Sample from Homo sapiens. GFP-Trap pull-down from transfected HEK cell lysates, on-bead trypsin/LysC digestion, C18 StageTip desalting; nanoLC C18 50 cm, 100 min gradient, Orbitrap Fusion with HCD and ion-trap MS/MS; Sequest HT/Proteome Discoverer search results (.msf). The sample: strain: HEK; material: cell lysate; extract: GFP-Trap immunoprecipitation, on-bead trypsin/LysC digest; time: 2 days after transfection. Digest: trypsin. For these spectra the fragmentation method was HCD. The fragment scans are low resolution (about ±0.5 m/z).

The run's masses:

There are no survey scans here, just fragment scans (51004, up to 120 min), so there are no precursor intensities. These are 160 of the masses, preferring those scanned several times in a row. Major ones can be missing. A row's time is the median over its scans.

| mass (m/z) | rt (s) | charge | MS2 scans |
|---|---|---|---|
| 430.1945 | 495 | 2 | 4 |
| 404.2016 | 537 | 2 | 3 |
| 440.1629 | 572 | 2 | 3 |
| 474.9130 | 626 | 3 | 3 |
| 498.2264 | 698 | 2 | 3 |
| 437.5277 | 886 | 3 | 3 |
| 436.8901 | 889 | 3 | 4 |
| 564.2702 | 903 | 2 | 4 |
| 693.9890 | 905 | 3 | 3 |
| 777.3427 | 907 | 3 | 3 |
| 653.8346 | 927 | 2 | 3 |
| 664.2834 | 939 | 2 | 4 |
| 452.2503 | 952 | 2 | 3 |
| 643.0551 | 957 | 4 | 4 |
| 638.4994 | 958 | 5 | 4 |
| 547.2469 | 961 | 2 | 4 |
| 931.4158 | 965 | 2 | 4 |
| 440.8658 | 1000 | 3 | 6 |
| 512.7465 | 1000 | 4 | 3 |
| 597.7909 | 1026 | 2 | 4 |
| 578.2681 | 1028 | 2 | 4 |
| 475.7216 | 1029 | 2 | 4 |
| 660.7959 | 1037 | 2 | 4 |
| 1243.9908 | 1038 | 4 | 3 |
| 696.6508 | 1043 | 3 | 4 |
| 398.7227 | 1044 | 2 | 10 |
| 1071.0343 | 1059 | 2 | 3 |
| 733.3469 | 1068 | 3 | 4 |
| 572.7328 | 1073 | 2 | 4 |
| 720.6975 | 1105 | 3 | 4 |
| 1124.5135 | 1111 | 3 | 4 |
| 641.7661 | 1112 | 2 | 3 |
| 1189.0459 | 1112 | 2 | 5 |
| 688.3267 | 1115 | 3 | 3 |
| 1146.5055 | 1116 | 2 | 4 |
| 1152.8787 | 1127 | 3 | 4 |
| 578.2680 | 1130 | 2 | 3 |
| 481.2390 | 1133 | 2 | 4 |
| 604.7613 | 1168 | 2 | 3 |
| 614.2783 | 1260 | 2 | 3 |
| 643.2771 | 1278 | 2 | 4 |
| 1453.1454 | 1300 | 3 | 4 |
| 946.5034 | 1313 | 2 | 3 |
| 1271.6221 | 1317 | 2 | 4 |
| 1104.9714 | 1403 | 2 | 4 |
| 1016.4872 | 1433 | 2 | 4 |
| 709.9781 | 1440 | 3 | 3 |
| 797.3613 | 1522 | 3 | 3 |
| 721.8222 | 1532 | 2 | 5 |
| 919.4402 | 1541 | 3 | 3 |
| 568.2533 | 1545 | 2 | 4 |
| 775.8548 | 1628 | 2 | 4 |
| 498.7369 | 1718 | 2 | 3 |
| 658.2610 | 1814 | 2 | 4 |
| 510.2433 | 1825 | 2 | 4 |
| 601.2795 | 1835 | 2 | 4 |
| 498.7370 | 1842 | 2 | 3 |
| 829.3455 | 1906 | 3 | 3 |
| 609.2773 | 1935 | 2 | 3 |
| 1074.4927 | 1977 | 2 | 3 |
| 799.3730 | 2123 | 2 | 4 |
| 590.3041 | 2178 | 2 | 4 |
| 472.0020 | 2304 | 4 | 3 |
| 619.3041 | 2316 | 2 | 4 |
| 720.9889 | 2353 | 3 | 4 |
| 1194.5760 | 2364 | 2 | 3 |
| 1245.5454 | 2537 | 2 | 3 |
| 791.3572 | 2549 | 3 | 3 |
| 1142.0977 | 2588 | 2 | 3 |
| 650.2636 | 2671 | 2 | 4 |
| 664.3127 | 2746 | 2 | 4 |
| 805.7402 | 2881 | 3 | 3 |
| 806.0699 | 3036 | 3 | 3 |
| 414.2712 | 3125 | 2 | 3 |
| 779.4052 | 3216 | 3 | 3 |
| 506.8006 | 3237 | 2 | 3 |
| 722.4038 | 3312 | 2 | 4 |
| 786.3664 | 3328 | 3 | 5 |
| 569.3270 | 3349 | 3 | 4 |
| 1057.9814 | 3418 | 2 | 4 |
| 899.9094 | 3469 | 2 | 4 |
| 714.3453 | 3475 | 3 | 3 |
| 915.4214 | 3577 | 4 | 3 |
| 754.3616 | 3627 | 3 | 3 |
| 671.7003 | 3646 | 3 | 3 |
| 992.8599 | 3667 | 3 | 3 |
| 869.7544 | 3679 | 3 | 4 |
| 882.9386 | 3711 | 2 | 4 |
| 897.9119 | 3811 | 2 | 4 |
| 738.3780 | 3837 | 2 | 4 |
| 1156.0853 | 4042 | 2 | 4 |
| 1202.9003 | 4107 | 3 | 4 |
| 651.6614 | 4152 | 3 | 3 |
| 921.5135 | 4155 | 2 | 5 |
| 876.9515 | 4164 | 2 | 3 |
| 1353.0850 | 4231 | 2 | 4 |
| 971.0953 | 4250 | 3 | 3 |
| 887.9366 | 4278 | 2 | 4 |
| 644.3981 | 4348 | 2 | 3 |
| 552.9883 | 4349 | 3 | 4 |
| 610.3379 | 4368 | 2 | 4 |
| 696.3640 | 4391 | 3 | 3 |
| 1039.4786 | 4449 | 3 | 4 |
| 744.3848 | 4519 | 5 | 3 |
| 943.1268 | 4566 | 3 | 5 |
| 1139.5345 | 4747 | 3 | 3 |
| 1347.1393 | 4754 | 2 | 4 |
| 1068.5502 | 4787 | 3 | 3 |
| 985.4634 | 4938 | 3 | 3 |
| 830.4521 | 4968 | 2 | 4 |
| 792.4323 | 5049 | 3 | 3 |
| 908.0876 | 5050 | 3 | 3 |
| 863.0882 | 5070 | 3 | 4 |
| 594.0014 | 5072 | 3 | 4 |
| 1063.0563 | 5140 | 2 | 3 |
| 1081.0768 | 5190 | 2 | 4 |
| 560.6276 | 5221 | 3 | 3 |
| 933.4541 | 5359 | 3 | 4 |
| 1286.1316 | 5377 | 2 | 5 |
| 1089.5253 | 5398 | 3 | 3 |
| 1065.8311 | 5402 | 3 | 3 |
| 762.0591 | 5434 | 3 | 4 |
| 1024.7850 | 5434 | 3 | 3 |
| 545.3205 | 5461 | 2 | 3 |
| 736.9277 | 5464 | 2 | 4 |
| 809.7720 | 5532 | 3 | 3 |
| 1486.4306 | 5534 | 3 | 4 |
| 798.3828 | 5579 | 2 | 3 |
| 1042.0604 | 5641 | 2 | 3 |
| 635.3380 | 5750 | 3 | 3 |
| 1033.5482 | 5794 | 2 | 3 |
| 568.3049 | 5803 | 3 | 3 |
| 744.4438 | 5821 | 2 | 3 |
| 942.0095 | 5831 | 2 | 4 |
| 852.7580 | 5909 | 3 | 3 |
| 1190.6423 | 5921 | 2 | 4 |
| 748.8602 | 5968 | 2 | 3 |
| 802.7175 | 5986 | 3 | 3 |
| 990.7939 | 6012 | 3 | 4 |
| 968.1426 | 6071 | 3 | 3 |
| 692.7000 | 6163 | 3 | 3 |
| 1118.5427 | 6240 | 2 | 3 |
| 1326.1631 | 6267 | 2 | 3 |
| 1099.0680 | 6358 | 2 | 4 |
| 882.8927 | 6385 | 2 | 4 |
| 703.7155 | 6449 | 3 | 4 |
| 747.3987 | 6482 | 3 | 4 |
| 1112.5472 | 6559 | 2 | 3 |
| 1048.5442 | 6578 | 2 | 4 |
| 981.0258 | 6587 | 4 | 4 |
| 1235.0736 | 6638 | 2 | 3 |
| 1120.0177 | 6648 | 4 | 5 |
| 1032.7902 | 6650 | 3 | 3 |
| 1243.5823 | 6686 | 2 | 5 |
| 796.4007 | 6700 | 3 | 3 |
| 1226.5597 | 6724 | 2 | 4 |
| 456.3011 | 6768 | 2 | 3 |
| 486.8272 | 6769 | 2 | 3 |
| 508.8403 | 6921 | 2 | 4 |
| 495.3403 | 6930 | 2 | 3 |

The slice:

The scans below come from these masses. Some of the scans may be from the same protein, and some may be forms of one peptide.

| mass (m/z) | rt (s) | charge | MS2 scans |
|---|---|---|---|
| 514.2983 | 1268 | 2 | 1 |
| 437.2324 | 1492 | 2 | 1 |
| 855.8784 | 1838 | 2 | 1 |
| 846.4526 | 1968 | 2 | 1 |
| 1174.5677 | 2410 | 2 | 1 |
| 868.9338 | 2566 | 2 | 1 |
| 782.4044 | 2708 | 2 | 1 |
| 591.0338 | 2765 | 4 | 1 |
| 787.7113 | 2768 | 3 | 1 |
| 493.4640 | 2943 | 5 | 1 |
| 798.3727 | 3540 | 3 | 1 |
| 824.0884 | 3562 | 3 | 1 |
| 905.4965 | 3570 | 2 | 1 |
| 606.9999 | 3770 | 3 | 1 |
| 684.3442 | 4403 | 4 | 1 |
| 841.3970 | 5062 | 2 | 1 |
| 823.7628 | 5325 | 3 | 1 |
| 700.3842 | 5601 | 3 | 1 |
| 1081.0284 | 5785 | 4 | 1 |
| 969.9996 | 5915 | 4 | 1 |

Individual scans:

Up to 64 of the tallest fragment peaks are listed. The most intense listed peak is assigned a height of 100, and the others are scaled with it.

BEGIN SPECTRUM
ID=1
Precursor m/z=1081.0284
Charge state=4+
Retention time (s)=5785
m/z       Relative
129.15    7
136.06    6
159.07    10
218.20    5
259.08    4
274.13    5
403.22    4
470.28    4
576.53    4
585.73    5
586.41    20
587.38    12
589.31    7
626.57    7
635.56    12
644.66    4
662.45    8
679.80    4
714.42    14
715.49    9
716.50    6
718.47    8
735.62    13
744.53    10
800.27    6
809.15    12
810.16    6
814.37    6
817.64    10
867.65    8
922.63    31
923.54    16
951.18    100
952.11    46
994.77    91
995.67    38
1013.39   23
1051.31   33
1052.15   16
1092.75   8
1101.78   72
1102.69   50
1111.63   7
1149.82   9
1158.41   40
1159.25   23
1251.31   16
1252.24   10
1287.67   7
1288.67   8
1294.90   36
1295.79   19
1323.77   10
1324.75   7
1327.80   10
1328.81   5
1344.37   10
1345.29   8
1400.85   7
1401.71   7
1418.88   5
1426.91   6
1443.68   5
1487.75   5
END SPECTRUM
Explained peaks:
| m/z | ion |
|---|---|
| 951.18 | y18++ |
| 994.77 | y19++ |
| 1101.78 | y21++ |
| 1158.41 | y22++ |
| 1294.90 | y24++ |
| 1051.31 | y20++ |
| 922.63 | y17++ |
| 1251.31 | y23++ |
| 744.53 | b14++ |
| 159.07 | Imm-W |
| 1344.37 | y25++ |
| 718.47 | y6 |
| 867.65 | b16++ |
| 1092.75 | y21-H2O++ |
| 1287.67 | b12 |
| 1401.71 | b13 isotope |
| 1400.85 | b13 |
| 129.15 | y1-H2O |
| 589.31 | y5 |
| 814.37 | b7 |
| 1487.75 | b14 |
| 218.20 | y2 |
| 259.08 | b2 |
Ranked matches:
1. EETPSNRGESTVLSFVSWLTLSGPEQSSVRGPSTENQEAK - fairly confident
Protein: Golgi-specific brefeldin A-resistance guanine nucleotide exchange factor 1 (GBF1, Q92538)

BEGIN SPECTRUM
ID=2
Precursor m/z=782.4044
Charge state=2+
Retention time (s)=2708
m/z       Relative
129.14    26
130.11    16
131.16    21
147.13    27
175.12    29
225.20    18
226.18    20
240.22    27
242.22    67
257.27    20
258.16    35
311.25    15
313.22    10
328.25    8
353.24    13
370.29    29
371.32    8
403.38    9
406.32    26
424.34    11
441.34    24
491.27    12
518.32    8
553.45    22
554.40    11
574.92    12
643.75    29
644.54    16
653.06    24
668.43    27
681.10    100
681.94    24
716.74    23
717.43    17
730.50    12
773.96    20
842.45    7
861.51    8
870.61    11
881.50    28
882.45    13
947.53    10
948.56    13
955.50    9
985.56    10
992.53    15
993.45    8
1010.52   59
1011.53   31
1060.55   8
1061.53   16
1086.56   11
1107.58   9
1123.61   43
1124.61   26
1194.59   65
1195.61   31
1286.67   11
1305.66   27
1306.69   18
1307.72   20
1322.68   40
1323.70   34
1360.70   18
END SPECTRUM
Explained peaks:
| m/z | ion |
|---|---|
| 242.22 | b2 |
| 1194.59 | y11 |
| 1010.52 | y9 |
| 1123.61 | y10 |
| 1322.68 | y12 |
| 1323.70 | y12 isotope |
| 1195.61 | y11 isotope |
| 370.29 | b3 |
| 881.50 | y8 |
| 668.43 | y6 |
| 1305.66 | y12-NH3 |
| 147.13 | y1 |
| 406.32 | y4 |
| 1124.61 | y10 isotope |
| 129.14 | y1-H2O |
| 441.34 | b4 |
| 553.45 | y5 |
| 225.20 | b2-NH3 |
| 1306.69 | y12-NH3 isotope |
| 992.53 | y9-H2O |
| 882.45 | y8 isotope |
| 353.24 | b3-NH3 |
| 554.40 | b5 |
| 424.34 | b4-NH3 |
| 371.32 | b3 isotope |
| 993.45 | y9-H2O isotope |
Ranked matches:
1. IQQAIENVDFSTAK - confident
Protein: Kinetochore-associated protein 1 (KNTC1, P50748)

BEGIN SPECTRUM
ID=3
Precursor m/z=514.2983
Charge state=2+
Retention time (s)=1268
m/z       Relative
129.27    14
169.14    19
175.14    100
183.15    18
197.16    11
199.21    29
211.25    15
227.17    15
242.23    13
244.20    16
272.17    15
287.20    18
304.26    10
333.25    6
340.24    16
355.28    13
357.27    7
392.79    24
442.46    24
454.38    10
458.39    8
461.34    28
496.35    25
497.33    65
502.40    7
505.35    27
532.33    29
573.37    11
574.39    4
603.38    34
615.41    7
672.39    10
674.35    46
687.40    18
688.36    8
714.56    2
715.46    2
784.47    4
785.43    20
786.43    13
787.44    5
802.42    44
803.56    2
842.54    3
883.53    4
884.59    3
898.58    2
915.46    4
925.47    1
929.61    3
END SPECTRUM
Explained peaks:
| m/z | ion |
|---|---|
| 175.14 | y1 |
| 505.35 | p-H2O++ |
| 442.46 | b4 |
| 287.20 | y2-NH3 |
| 242.23 | b2 |
| 355.28 | b3 |
| 304.26 | y2 |
Ranked matches:
1. QLLSPKGER - leaning
2. PQLDLKASR - doubtful
Different peptides fit this precursor.
Protein: Protein FAM83H (FAM83H, Q6ZRV2), if the peptide is right

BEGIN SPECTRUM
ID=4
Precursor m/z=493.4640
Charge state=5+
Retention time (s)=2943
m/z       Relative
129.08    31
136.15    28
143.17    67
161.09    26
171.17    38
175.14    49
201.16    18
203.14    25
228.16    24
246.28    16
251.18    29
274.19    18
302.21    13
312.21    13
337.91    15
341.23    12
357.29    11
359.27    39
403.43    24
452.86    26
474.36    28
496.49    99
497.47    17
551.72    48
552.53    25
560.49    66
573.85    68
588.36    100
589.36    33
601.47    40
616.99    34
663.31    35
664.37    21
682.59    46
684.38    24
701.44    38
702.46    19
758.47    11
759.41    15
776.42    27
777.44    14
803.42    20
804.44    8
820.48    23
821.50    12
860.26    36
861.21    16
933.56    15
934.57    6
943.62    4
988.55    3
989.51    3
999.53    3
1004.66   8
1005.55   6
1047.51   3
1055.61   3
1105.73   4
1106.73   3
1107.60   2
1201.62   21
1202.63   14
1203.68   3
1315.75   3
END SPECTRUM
Explained peaks:
| m/z | ion |
|---|---|
| 573.85 | y17+++ |
| 143.17 | a2 |
| 601.47 | y12++ |
| 359.27 | b4 |
| 171.17 | b2 |
| 860.26 | y17++ |
| 129.08 | y1-H2O |
| 228.16 | b3 |
| 1201.62 | y12 |
| 759.41 | y7-H2O or y23-H2O+++ |
| 933.56 | y8 |
| 1202.63 | y12 isotope |
| 341.23 | y3 |
| 934.57 | y8 isotope |
| 988.55 | b21-H2O++ |
| 1047.51 | y10 |
Ranked matches:
1. AVGMASDIPGLHLPGGGRLPPEHGK - fairly confident
Protein: Golgi-specific brefeldin A-resistance guanine nucleotide exchange factor 1 (GBF1, Q92538)

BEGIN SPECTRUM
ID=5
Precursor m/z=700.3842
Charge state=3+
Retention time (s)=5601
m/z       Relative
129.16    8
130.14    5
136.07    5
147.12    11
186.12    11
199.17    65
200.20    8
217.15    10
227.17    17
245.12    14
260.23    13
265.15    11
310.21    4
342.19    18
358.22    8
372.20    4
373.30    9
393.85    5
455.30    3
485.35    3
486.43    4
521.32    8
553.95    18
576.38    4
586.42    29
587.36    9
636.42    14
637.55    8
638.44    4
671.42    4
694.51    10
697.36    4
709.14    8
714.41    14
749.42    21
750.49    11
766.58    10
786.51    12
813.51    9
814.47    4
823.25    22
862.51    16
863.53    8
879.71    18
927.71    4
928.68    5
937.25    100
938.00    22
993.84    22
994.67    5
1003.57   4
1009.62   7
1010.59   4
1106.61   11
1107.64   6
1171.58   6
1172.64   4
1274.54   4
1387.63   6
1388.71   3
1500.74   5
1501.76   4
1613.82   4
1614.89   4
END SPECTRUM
Explained peaks:
| m/z | ion |
|---|---|
| 937.25 | y16++ |
| 199.17 | a2 |
| 823.25 | y14++ |
| 993.84 | y17++ |
| 342.19 | b3 |
| 879.71 | y15++ |
| 227.17 | b2 |
| 260.23 | y2 |
| 147.12 | y1 |
| 694.51 | p-H2O+++ |
| 766.58 | y13++ |
| 373.30 | y3 |
| 129.16 | y1-H2O |
| 709.14 | y12++ |
| 1500.74 | b13 |
| 1613.82 | b14 |
| 1614.89 | b14 isotope |
| 1501.76 | b13 isotope |
| 486.43 | y4 |
| 1003.57 | y9 |
| 455.30 | b4 |
Ranked matches:
1. IIDLIDREQGEDCLLLLK - fairly confident
Protein: Kinetochore-associated protein 1 (KNTC1, P50748)

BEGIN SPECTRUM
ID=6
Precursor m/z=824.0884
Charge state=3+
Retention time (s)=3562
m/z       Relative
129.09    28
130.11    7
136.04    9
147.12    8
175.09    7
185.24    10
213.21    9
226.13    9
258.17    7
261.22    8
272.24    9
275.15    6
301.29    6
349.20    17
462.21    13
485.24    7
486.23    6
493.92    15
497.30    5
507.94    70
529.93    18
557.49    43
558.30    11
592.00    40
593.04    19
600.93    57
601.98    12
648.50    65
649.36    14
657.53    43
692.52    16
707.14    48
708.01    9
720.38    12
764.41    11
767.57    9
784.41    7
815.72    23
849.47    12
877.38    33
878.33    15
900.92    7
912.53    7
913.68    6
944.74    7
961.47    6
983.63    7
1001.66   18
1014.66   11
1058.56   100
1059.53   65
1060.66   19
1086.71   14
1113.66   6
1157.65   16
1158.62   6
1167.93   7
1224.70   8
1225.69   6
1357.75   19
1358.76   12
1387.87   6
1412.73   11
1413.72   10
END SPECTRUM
Explained peaks:
| m/z | ion |
|---|---|
| 1058.56 | y10 |
| 507.94 | b8++ |
| 648.50 | b11-H2O++ |
| 1059.53 | y10 isotope |
| 600.93 | b10++ |
| 707.14 | b12++ |
| 657.53 | b11++ |
| 557.49 | b9++ |
| 877.38 | b7 |
| 129.09 | a1 or y1-H2O |
| 1357.75 | y13 |
| 529.93 | y10++ |
| 1157.65 | y11 or y21++ |
| 878.33 | b7 isotope |
| 720.38 | y7 |
| 1358.76 | y13 isotope |
| 849.47 | a7 |
| 764.41 | b6 |
| 1014.66 | b8 |
| 1412.73 | b12 |
| 1413.72 | b12 isotope |
| 147.12 | y1 |
| 1113.66 | b9 |
| 961.47 | y9 |
| 275.15 | y2 |
Ranked matches:
1. RENFCNIHVSLVPQLSATGEQK - fairly confident
Protein: CTP synthase 2 (CTPS2, Q9NRF8)

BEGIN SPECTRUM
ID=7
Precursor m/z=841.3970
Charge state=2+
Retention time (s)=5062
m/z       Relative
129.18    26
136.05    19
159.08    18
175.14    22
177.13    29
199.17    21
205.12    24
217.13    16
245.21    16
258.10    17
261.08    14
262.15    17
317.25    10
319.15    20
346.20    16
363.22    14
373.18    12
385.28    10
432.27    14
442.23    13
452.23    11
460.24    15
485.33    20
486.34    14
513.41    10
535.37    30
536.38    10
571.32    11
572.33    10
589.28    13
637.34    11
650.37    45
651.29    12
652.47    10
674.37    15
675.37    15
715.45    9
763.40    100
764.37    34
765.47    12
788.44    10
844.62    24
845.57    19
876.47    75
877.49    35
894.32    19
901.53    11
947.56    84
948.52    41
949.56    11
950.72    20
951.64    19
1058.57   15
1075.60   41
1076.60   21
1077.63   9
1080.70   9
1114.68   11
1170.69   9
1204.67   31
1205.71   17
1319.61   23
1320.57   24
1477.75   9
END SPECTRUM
Explained peaks:
| m/z | ion |
|---|---|
| 763.40 | y7 |
| 947.56 | y9 |
| 876.47 | y8 |
| 650.37 | y6 |
| 1075.60 | y10 |
| 948.52 | y9 isotope |
| 877.49 | y8 isotope |
| 764.37 | y7 isotope |
| 1204.67 | y11 |
| 535.37 | y5 |
| 177.13 | a2 |
| 205.12 | b2 |
| 1319.61 | y12 |
| 175.14 | y1 |
| 1076.60 | y10 isotope |
| 319.15 | y3 |
| 1205.71 | y11 isotope |
| 262.15 | b3 or y2 |
| 1058.57 | y10-NH3 |
| 460.24 | b5-H2O |
| 432.27 | y4 |
| 363.22 | b4 |
| 589.28 | b6-H2O |
| 651.29 | y6 isotope |
| 788.44 | b8-H2O |
| 536.38 | y5 isotope |
| 1477.75 | y14 |
Ranked matches:
1. GFGTDEQAIIDCLGSR - fairly confident
Protein: Annexin A11 (ANXA11, P50995)

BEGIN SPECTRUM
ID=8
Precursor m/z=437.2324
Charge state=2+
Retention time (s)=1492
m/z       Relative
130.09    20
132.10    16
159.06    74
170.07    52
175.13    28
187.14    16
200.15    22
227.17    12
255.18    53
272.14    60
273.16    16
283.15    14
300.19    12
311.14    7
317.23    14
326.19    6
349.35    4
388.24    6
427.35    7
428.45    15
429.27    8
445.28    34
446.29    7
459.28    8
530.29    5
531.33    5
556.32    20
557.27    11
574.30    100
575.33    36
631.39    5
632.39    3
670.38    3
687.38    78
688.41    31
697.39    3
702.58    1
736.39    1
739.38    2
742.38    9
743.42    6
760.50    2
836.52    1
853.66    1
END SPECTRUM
Explained peaks:
| m/z | ion |
|---|---|
| 574.30 | y5 |
| 687.38 | y6 |
| 272.14 | a2 |
| 575.33 | y5 isotope |
| 445.28 | y4 |
| 688.41 | y6 isotope |
| 175.13 | y1 |
| 556.32 | y5-H2O |
| 428.45 | p-H2O++ |
| 283.15 | b2-NH3 |
| 317.23 | y3 |
| 300.19 | b2 |
| 429.27 | b3 |
| 446.29 | y4 isotope |
| 427.35 | y4-H2O |
| 670.38 | y6-NH3 |
Ranked matches:
1. WLEQAAR - confident
Protein: Kinetochore-associated protein 1 (KNTC1, P50748)

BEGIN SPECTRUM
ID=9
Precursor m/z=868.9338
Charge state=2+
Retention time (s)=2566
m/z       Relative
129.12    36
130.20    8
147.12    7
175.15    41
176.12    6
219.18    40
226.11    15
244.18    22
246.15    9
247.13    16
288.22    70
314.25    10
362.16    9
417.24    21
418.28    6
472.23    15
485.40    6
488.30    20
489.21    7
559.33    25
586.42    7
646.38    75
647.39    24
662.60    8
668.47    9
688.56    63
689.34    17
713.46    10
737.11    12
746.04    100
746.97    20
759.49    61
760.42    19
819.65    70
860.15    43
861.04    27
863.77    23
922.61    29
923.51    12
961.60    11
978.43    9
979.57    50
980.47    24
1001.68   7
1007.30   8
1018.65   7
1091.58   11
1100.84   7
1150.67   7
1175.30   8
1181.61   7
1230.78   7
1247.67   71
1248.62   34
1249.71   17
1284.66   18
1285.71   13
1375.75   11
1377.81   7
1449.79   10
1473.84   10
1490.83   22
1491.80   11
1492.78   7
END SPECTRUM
Explained peaks:
| m/z | ion |
|---|---|
| 746.04 | y14++ |
| 646.38 | y6 |
| 1247.67 | y12 |
| 819.65 | y15++ |
| 288.22 | y2 |
| 688.56 | y13++ |
| 759.49 | y7 |
| 979.57 | y9 |
| 860.15 | p-H2O++ |
| 175.15 | y1 |
| 219.18 | a2 |
| 1248.62 | y12 isotope |
| 922.61 | y8 |
| 559.33 | y5 |
| 980.47 | y9 isotope |
| 647.39 | y6 isotope |
| 1490.83 | y14 |
| 417.24 | y3 |
| 488.30 | y4 |
| 760.42 | y7 isotope |
| 247.13 | b2 |
| 472.23 | b4-H2O |
| 737.11 | y14-H2O++ |
| 923.51 | y8 isotope |
| 1491.80 | y14 isotope |
| 1091.58 | b10 |
| 1375.75 | y13 |
| 1449.79 | b14 |
| 362.16 | b3 |
| 978.43 | b9 |
| 489.21 | y4 isotope |
| 418.28 | y3 isotope |
Ranked matches:
1. VFDKD[-18.0106]GNGYISAAELR - fairly confident
Protein: Calmodulin-1 (CALM1, P0DP23)

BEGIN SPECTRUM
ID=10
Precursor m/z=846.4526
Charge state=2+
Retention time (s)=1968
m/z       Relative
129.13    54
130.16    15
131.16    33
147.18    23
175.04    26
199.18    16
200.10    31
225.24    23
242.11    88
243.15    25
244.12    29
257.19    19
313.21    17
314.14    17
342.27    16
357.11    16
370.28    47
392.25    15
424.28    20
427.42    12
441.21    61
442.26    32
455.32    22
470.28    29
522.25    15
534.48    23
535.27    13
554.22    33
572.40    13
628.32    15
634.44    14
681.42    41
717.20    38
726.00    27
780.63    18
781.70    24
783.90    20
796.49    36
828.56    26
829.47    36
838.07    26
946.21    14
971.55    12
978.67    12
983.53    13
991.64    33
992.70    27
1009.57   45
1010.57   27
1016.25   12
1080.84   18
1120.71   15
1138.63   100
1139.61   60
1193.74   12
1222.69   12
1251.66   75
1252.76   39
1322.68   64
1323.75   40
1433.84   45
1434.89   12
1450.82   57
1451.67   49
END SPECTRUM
Against scan 2, this peptide measures about 128.10 Da heavier. Recurring here: scan 2's b2, b3, b4, b5 and y1. Shifted by that mass: scan 2's y4 to 534.48 (y5 here), y5 to 681.42 (y6 here), y6 to 796.49 (y7 here), y8 to 1009.57 (y9 here), y9 to 1138.63 (y10 here).
Explained peaks:
| m/z | ion |
|---|---|
| 1138.63 | y10 |
| 242.11 | b2 |
| 1251.66 | y11 |
| 1322.68 | y12 |
| 441.21 | b4 |
| 1139.61 | y10 isotope |
| 1450.82 | y13 |
| 129.13 | y1-H2O |
| 1451.67 | y13 isotope |
| 370.28 | b3 |
| 1009.57 | y9 |
| 681.42 | y6 |
| 1323.75 | y12 isotope |
| 1252.76 | y11 isotope |
| 796.49 | y7 |
| 554.22 | b5 |
| 1010.57 | y9 isotope |
| 726.00 | y13++ |
| 225.24 | b2-NH3 |
| 534.48 | y5 |
| 147.18 | y1 |
| 424.28 | b4-NH3 |
| 257.19 | y2-H2O |
| 342.27 | a3 |
| 983.53 | a9 |
Ranked matches:
1. IQQAIENVDFSTAKK - confident
Protein: Kinetochore-associated protein 1 (KNTC1, P50748)

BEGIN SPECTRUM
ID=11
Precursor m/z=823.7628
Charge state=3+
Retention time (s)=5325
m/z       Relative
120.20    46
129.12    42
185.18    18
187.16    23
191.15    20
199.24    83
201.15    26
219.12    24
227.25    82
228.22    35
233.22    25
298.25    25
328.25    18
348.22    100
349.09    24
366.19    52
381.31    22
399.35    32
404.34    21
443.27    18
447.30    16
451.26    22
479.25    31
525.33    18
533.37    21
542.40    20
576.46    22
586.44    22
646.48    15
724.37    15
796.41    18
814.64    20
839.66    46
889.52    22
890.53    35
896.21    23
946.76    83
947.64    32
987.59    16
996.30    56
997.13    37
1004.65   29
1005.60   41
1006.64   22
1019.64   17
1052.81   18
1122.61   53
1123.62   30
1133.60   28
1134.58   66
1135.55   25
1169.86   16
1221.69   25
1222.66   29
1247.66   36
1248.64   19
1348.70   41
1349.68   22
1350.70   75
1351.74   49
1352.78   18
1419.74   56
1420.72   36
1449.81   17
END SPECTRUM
Explained peaks:
| m/z | ion |
|---|---|
| 348.22 | b3-H2O |
| 946.76 | y17++ |
| 1350.70 | y12 |
| 996.30 | y18++ |
| 1122.61 | y10 |
| 366.19 | b3 |
| 1351.74 | y12 isotope |
| 120.20 | Imm-F |
| 839.66 | y15++ |
| 129.12 | y1-H2O |
| 479.25 | b4 |
| 1123.62 | y10 isotope |
| 201.15 | b2-H2O |
| 1221.69 | y11 |
| 219.12 | b2 |
| 896.21 | y16++ |
| 451.26 | y12+++ or a4 |
| 889.52 | b8-NH3 |
| 576.46 | y5 |
| 191.15 | a2 |
| 1052.81 | y19++ |
| 1449.81 | y13 |
| 1019.64 | y9 |
| 1169.86 | y21++ |
Ranked matches:
1. MSFLVTLNNVEVCSENISTLKK - fairly confident
Protein: Conserved oligomeric Golgi complex subunit 4 (COG4, Q9H9E3)

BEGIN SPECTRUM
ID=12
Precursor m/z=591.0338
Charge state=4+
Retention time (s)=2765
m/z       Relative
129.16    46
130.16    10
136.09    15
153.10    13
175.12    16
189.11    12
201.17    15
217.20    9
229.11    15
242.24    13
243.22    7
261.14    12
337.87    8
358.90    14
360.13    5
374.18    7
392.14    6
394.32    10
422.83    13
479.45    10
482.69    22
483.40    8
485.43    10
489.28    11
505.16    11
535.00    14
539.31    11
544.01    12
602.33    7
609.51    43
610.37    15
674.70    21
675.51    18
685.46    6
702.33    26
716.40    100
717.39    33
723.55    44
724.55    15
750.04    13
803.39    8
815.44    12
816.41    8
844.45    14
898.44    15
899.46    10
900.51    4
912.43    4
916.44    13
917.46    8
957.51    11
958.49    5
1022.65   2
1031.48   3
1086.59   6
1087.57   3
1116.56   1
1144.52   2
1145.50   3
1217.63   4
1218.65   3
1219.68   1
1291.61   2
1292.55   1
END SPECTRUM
Explained peaks:
| m/z | ion |
|---|---|
| 716.40 | y7 |
| 723.55 | y13++ |
| 609.51 | y11++ |
| 717.39 | y7 isotope |
| 702.33 | b6 |
| 482.69 | y13+++ |
| 674.70 | y12++ |
| 175.12 | y1 |
| 898.44 | b8-H2O |
| 136.09 | Imm-Y |
| 358.90 | y7++ |
| 535.00 | y10-H2O++ |
| 844.45 | y8 |
| 916.44 | b8 |
| 422.83 | y8++ |
| 815.44 | b7 |
| 544.01 | y10++ |
| 189.11 | a2 or y3++ |
| 539.31 | b5 |
| 505.16 | y5 |
| 957.51 | y9 |
| 479.45 | y9++ |
| 217.20 | b2 |
| 917.46 | b8 isotope |
| 816.41 | b7 isotope |
| 374.18 | a4 |
| 1086.59 | y10 |
| 958.49 | y9 isotope |
| 1217.63 | y11 |
| 912.43 | y16++ |
| 1087.57 | y10 isotope |
| 1218.65 | y11 isotope |
| 1144.52 | b10 |
Ranked matches:
1. ICANHYITPMMELKPNAGSDR - fairly confident
Protein: Ran-specific GTPase-activating protein (RANBP1, P43487)

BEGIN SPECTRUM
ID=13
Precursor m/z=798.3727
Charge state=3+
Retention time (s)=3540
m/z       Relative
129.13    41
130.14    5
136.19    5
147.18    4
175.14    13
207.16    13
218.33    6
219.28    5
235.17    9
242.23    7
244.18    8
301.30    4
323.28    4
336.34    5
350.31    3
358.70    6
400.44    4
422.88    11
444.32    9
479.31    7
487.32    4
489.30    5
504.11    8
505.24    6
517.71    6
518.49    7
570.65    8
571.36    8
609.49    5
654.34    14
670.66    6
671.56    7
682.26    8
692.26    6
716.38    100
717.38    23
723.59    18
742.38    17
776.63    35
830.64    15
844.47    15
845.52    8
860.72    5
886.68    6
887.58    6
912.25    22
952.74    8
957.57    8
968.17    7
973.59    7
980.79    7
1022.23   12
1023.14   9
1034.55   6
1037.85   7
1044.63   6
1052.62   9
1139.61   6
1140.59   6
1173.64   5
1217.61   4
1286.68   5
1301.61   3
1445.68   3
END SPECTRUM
Explained peaks:
| m/z | ion |
|---|---|
| 716.38 | y7 |
| 717.38 | y7 isotope |
| 912.25 | y16++ |
| 723.59 | y13++ |
| 844.47 | y8 |
| 830.64 | y15++ or b14-H2O++ |
| 175.14 | y1 |
| 422.88 | y8++ |
| 1052.62 | b19++ |
| 957.57 | y9 |
| 571.36 | b5 |
| 845.52 | y8 isotope |
| 479.31 | y9++ |
| 609.49 | y11++ |
| 136.19 | Imm-Y |
| 1217.61 | y11 |
| 487.32 | y5-H2O |
| 1445.68 | y13 |
Ranked matches:
1. IC[+31.9898]ANHYITPMMELKPNAGSDR - doubtful
Protein: Ran-specific GTPase-activating protein (RANBP1, P43487), if the peptide is right

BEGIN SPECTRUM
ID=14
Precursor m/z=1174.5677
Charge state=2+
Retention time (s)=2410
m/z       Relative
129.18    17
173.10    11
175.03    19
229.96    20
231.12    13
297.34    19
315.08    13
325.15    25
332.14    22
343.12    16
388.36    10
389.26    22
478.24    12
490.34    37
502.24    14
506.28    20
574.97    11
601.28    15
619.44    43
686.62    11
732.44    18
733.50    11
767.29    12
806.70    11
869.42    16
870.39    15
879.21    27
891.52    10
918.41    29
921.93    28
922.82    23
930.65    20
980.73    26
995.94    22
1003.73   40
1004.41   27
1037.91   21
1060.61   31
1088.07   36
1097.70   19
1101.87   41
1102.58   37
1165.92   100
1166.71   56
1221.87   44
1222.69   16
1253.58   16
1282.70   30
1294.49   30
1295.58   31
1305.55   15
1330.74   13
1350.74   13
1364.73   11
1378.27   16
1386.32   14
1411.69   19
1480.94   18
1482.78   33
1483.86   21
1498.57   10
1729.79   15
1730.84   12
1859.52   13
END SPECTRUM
Explained peaks:
| m/z | ion |
|---|---|
| 1165.92 | p-H2O++ |
| 619.44 | y6 |
| 1101.87 | b20++ |
| 1003.73 | y17++ |
| 490.34 | y5 |
| 1482.78 | y13 |
| 1282.70 | y11 |
| 980.73 | b17++ |
| 325.15 | b4-H2O |
| 389.26 | y4 |
| 332.14 | y3 |
| 1483.86 | y13 isotope |
| 506.28 | b5 |
| 1411.69 | y12 |
| 732.44 | y7 |
| 129.18 | y1-H2O |
| 343.12 | b4 |
| 869.42 | y8 |
| 1729.79 | b15 |
| 601.28 | y6-H2O |
| 1305.55 | b12-H2O |
| 1730.84 | b15 isotope |
| 478.24 | a5 |
| 733.50 | y7 isotope |
Ranked matches:
1. AASIYSSWAEEQRHLETGGQK - confident
Protein: Golgi-specific brefeldin A-resistance guanine nucleotide exchange factor 1 (GBF1, Q92538)

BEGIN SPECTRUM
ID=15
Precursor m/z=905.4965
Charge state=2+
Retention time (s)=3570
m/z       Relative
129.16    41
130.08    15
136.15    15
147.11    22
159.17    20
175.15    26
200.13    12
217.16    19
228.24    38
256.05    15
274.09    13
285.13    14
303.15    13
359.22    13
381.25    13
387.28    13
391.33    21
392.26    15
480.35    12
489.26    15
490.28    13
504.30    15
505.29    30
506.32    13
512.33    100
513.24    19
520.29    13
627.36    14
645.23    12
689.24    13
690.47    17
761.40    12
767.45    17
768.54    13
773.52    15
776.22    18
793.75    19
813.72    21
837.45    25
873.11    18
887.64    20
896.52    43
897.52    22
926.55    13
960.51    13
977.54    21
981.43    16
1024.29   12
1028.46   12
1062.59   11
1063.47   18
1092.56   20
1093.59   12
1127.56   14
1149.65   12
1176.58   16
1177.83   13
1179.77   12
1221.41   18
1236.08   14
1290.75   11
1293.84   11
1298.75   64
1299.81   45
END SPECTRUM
Explained peaks:
| m/z | ion |
|---|---|
| 512.33 | y4 |
| 1298.75 | b11 |
| 1299.81 | b11 isotope |
| 896.52 | p-H2O++ |
| 228.24 | b2 |
| 175.15 | y1 |
| 837.45 | y7 |
| 391.33 | b3 |
| 513.24 | y4 isotope |
| 136.15 | Imm-Y |
| 504.30 | b4 |
| 627.36 | y5 |
| 200.13 | a2 |
| 1062.59 | y9-H2O |
Ranked matches:
1. VQYLLLSRPIDYSSR - confident
Protein: Kinetochore-associated protein 1 (KNTC1, P50748)

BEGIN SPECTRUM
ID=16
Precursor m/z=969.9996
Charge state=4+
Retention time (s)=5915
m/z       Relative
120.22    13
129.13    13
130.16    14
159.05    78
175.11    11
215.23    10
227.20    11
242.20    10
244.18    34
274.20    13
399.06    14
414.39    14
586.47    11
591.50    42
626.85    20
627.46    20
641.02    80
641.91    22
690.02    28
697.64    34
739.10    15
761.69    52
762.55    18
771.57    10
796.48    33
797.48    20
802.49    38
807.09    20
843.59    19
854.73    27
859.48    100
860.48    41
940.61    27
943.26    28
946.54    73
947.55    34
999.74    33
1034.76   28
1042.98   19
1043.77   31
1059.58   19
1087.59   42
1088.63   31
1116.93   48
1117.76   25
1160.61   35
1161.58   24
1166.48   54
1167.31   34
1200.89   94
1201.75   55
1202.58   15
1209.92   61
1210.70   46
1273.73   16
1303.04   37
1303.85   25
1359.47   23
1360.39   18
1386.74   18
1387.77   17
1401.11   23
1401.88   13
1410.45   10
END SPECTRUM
Explained peaks:
| m/z | ion |
|---|---|
| 859.48 | y8 |
| 1200.89 | b22-H2O++ |
| 159.05 | Imm-W |
| 946.54 | y9 |
| 1209.92 | b22++ |
| 1166.48 | b21++ |
| 1116.93 | b20++ |
| 860.48 | y8 isotope |
| 802.49 | y7 |
| 1303.04 | b23++ |
| 1160.61 | y11 |
| 947.55 | y9 isotope |
| 999.74 | b18++ |
| 943.26 | b17++ |
| 1161.58 | y11 isotope |
| 1359.47 | b24++ |
| 807.09 | b22+++ |
| 1042.98 | b19++ |
| 1059.58 | y10 |
| 1273.73 | y12 |
| 414.39 | a4 |
| 120.22 | Imm-F |
| 274.20 | y2 |
| 175.11 | y1 |
Ranked matches:
1. ISLQREETPSNRGESTVLSFVSWLTLSGPEQSSVR - fairly confident
Protein: Golgi-specific brefeldin A-resistance guanine nucleotide exchange factor 1 (GBF1, Q92538)

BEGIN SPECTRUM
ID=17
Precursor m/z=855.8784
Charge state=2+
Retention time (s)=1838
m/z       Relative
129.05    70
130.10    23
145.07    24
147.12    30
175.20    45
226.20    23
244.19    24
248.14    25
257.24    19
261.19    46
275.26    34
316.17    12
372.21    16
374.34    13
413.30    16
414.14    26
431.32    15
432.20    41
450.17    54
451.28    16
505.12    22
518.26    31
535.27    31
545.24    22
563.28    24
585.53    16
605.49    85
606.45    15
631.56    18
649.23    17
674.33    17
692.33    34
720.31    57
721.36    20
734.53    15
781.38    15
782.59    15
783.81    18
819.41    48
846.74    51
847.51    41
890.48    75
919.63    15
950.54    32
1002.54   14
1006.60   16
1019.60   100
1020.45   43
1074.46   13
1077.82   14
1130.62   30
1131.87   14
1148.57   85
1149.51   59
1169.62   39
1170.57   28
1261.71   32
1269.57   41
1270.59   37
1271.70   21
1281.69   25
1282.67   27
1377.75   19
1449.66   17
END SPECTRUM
Explained peaks:
| m/z | ion |
|---|---|
| 1019.60 | y10 |
| 1148.57 | y11 |
| 605.49 | y6 |
| 890.48 | y9 |
| 129.05 | y1-H2O |
| 1149.51 | y11 isotope |
| 720.31 | y7 |
| 450.17 | b5 |
| 846.74 | p-H2O++ |
| 819.41 | y8 |
| 1020.45 | y10 isotope |
| 432.20 | b5-H2O |
| 275.26 | y2 |
| 692.33 | b7 |
| 1261.71 | y12 |
| 518.26 | y5 |
| 535.27 | a6 |
| 147.12 | y1 |
| 248.14 | b3 |
| 145.07 | b2 |
| 563.28 | b6 |
| 545.24 | b6-H2O |
| 721.36 | y7 isotope |
| 257.24 | y2-H2O |
| 631.56 | y12++ |
| 783.81 | y15++ |
| 674.33 | b7-H2O |
| 451.28 | b5 isotope |
| 372.21 | y3-H2O |
| 606.45 | y6 isotope |
| 1002.54 | y10-NH3 |
Ranked matches:
1. SGCSDLEEAVDSGADKK - fairly confident
Protein: Golgi-specific brefeldin A-resistance guanine nucleotide exchange factor 1 (GBF1, Q92538)

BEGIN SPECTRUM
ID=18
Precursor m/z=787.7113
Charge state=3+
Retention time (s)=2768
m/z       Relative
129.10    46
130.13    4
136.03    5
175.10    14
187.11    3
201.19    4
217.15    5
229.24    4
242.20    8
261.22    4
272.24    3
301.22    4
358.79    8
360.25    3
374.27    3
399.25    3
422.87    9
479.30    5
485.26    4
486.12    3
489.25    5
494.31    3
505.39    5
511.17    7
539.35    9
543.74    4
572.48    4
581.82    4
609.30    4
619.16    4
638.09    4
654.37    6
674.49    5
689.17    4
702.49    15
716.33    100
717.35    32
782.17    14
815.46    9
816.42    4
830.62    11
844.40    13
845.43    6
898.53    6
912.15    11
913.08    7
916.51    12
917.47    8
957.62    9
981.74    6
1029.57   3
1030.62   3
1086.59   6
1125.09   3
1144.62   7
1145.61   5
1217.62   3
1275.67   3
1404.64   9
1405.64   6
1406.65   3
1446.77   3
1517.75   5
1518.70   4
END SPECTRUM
Same neutral mass as scan 12, at another charge and at about the same time. The peaks in common include that scan's y8, y8++, y9, y9++, y10, y11, y11++ and y16++.
Explained peaks:
| m/z | ion |
|---|---|
| 716.33 | y7 |
| 717.35 | y7 isotope |
| 702.49 | b6 |
| 175.10 | y1 |
| 782.17 | p-H2O+++ |
| 844.40 | y8 |
| 916.51 | b8 |
| 912.15 | y16++ |
| 830.62 | y15++ |
| 422.87 | y8++ |
| 815.46 | b7 |
| 539.35 | b5 |
| 1404.64 | b12 |
| 957.62 | y9 |
| 917.47 | b8 isotope |
| 358.79 | y7++ |
| 1144.62 | b10 |
| 898.53 | b8-H2O |
| 1086.59 | y10 |
| 845.43 | y8 isotope |
| 1405.64 | b12 isotope |
| 1517.75 | b13 |
| 217.15 | b2 |
| 479.30 | y9++ |
| 505.39 | y5 |
| 1145.61 | b10 isotope |
| 816.42 | b7 isotope |
| 1518.70 | b13 isotope |
| 609.30 | y11++ |
| 1275.67 | b11 |
| 272.24 | y2-H2O |
| 360.25 | y3-NH3 |
| 1217.62 | y11 |
| 374.27 | a4 |
Ranked matches:
1. ICANHYITPMMELKPNAGSDR - fairly confident
Protein: Ran-specific GTPase-activating protein (RANBP1, P43487)

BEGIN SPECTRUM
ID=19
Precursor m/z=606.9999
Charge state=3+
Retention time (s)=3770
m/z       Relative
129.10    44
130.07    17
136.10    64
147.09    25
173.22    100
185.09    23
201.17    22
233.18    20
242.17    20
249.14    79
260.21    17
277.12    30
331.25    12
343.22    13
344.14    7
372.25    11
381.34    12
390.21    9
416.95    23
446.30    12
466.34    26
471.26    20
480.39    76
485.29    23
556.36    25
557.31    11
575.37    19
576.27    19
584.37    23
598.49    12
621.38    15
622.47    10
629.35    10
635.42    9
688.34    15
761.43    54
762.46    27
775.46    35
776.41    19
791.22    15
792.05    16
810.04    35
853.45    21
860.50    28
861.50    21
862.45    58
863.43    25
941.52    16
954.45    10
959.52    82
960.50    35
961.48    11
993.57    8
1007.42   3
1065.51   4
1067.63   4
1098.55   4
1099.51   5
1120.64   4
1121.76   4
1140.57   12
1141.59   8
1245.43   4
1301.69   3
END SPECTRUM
Explained peaks:
| m/z | ion |
|---|---|
| 959.52 | y9 |
| 249.14 | a2 |
| 480.39 | y9++ |
| 136.10 | Imm-Y |
| 862.45 | y8 |
| 761.43 | b6 |
| 129.10 | y1-H2O |
| 775.46 | y7 |
| 960.50 | y9 isotope |
| 277.12 | b2 |
| 860.50 | b7 |
| 762.46 | b6 isotope |
| 147.09 | y1 |
| 863.43 | y8 isotope |
| 242.17 | y2-H2O |
| 575.37 | y5 |
| 776.41 | y7 isotope |
| 260.21 | y2 |
| 941.52 | y9-H2O |
| 688.34 | y6 |
| 446.30 | y4 |
| 381.34 | b6++ |
| 331.25 | y3 |
| 372.25 | b3-H2O |
| 629.35 | b5-NH3 |
| 390.21 | b3 |
| 1301.69 | y12 |
Ranked matches:
1. YILKQDVPSSLEDALK - confident
Protein: Kinetochore-associated protein 1 (KNTC1, P50748)

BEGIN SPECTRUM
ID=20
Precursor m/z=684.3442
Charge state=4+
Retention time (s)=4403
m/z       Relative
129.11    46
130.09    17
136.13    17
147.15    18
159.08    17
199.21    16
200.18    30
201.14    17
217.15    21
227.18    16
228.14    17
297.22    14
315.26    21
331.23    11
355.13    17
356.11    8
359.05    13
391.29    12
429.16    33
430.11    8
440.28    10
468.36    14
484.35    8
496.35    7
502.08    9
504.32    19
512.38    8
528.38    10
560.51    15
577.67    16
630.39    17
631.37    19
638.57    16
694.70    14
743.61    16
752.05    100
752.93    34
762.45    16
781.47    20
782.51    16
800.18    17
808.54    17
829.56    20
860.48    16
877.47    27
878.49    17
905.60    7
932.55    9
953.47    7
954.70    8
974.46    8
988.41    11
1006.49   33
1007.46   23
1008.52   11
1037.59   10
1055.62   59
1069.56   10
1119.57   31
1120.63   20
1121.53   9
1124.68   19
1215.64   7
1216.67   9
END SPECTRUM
Explained peaks:
| m/z | ion |
|---|---|
| 752.05 | b14++ |
| 129.11 | y1-H2O |
| 1006.49 | y8 |
| 1119.57 | y9 |
| 200.18 | a2 |
| 877.47 | y7 |
| 1007.46 | y8 isotope |
| 1120.63 | y9 isotope |
| 631.37 | y5 |
| 147.15 | y1 |
| 808.54 | b15++ |
| 630.39 | b12++ |
| 228.14 | b2 |
| 136.13 | Imm-Y |
| 878.49 | y7 isotope |
| 762.45 | y6 |
| 560.51 | y9++ |
| 468.36 | y4 |
| 694.70 | b13++ |
| 331.23 | y3 |
| 512.38 | b5 |
| 484.35 | a5 |
| 1215.64 | y10-NH3 |
Ranked matches:
1. NLKGVNGGKDFEQDILEDMYHAIK - confident
Protein: Golgi-specific brefeldin A-resistance guanine nucleotide exchange factor 1 (GBF1, Q92538)

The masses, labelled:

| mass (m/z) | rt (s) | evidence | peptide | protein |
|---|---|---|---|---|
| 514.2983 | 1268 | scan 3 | QLLSPKGER (uncertain) | FAM83H, if the peptide is right |
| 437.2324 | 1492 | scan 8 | WLEQAAR | KNTC1 |
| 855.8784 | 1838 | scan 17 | SGCSDLEEAVDSGADKK | GBF1 |
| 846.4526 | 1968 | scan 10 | IQQAIENVDFSTAKK | KNTC1 |
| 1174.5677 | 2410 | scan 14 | AASIYSSWAEEQRHLETGGQK | GBF1 |
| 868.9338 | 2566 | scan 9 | VFDKD[-18.0106]GNGYISAAELR | CALM1 |
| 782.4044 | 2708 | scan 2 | IQQAIENVDFSTAK | KNTC1 |
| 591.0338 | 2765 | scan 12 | ICANHYITPMMELKPNAGSDR | RANBP1 |
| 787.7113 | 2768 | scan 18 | ICANHYITPMMELKPNAGSDR | RANBP1 |
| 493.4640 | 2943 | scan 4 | AVGMASDIPGLHLPGGGRLPPEHGK | GBF1 |
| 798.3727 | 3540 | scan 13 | IC[+31.9898]ANHYITPMMELKPNAGSDR (only a guess) | RANBP1, if the peptide is right |
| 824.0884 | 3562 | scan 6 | RENFCNIHVSLVPQLSATGEQK | CTPS2 |
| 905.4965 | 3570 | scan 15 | VQYLLLSRPIDYSSR | KNTC1 |
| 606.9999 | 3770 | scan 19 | YILKQDVPSSLEDALK | KNTC1 |
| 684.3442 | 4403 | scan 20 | NLKGVNGGKDFEQDILEDMYHAIK | GBF1 |
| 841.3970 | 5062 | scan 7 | GFGTDEQAIIDCLGSR | ANXA11 |
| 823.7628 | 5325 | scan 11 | MSFLVTLNNVEVCSENISTLKK | COG4 |
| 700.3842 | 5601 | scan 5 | IIDLIDREQGEDCLLLLK | KNTC1 |
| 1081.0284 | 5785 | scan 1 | EETPSNRGESTVLSFVSWLTLSGPEQSSVRGPSTENQEAK | GBF1 |
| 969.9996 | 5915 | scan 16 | ISLQREETPSNRGESTVLSFVSWLTLSGPEQSSVR | GBF1 |

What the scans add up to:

- Scans 1, 4, 14, 16, 17 and 20: 6 peptides of Golgi-specific brefeldin A-resistance guanine nucleotide exchange factor 1 (GBF1, Q92538). These scans cover residues 635-676, 858-881, 1061-1105 and 1510-1530 of its 1860 residues.
- Scans 2, 5, 8, 10, 15 and 19: 6 peptides of Kinetochore-associated protein 1 (KNTC1, P50748). These scans cover residues 172-186, 626-632, 867-882, 899-916 and 1849-1863 of its 2209 residues.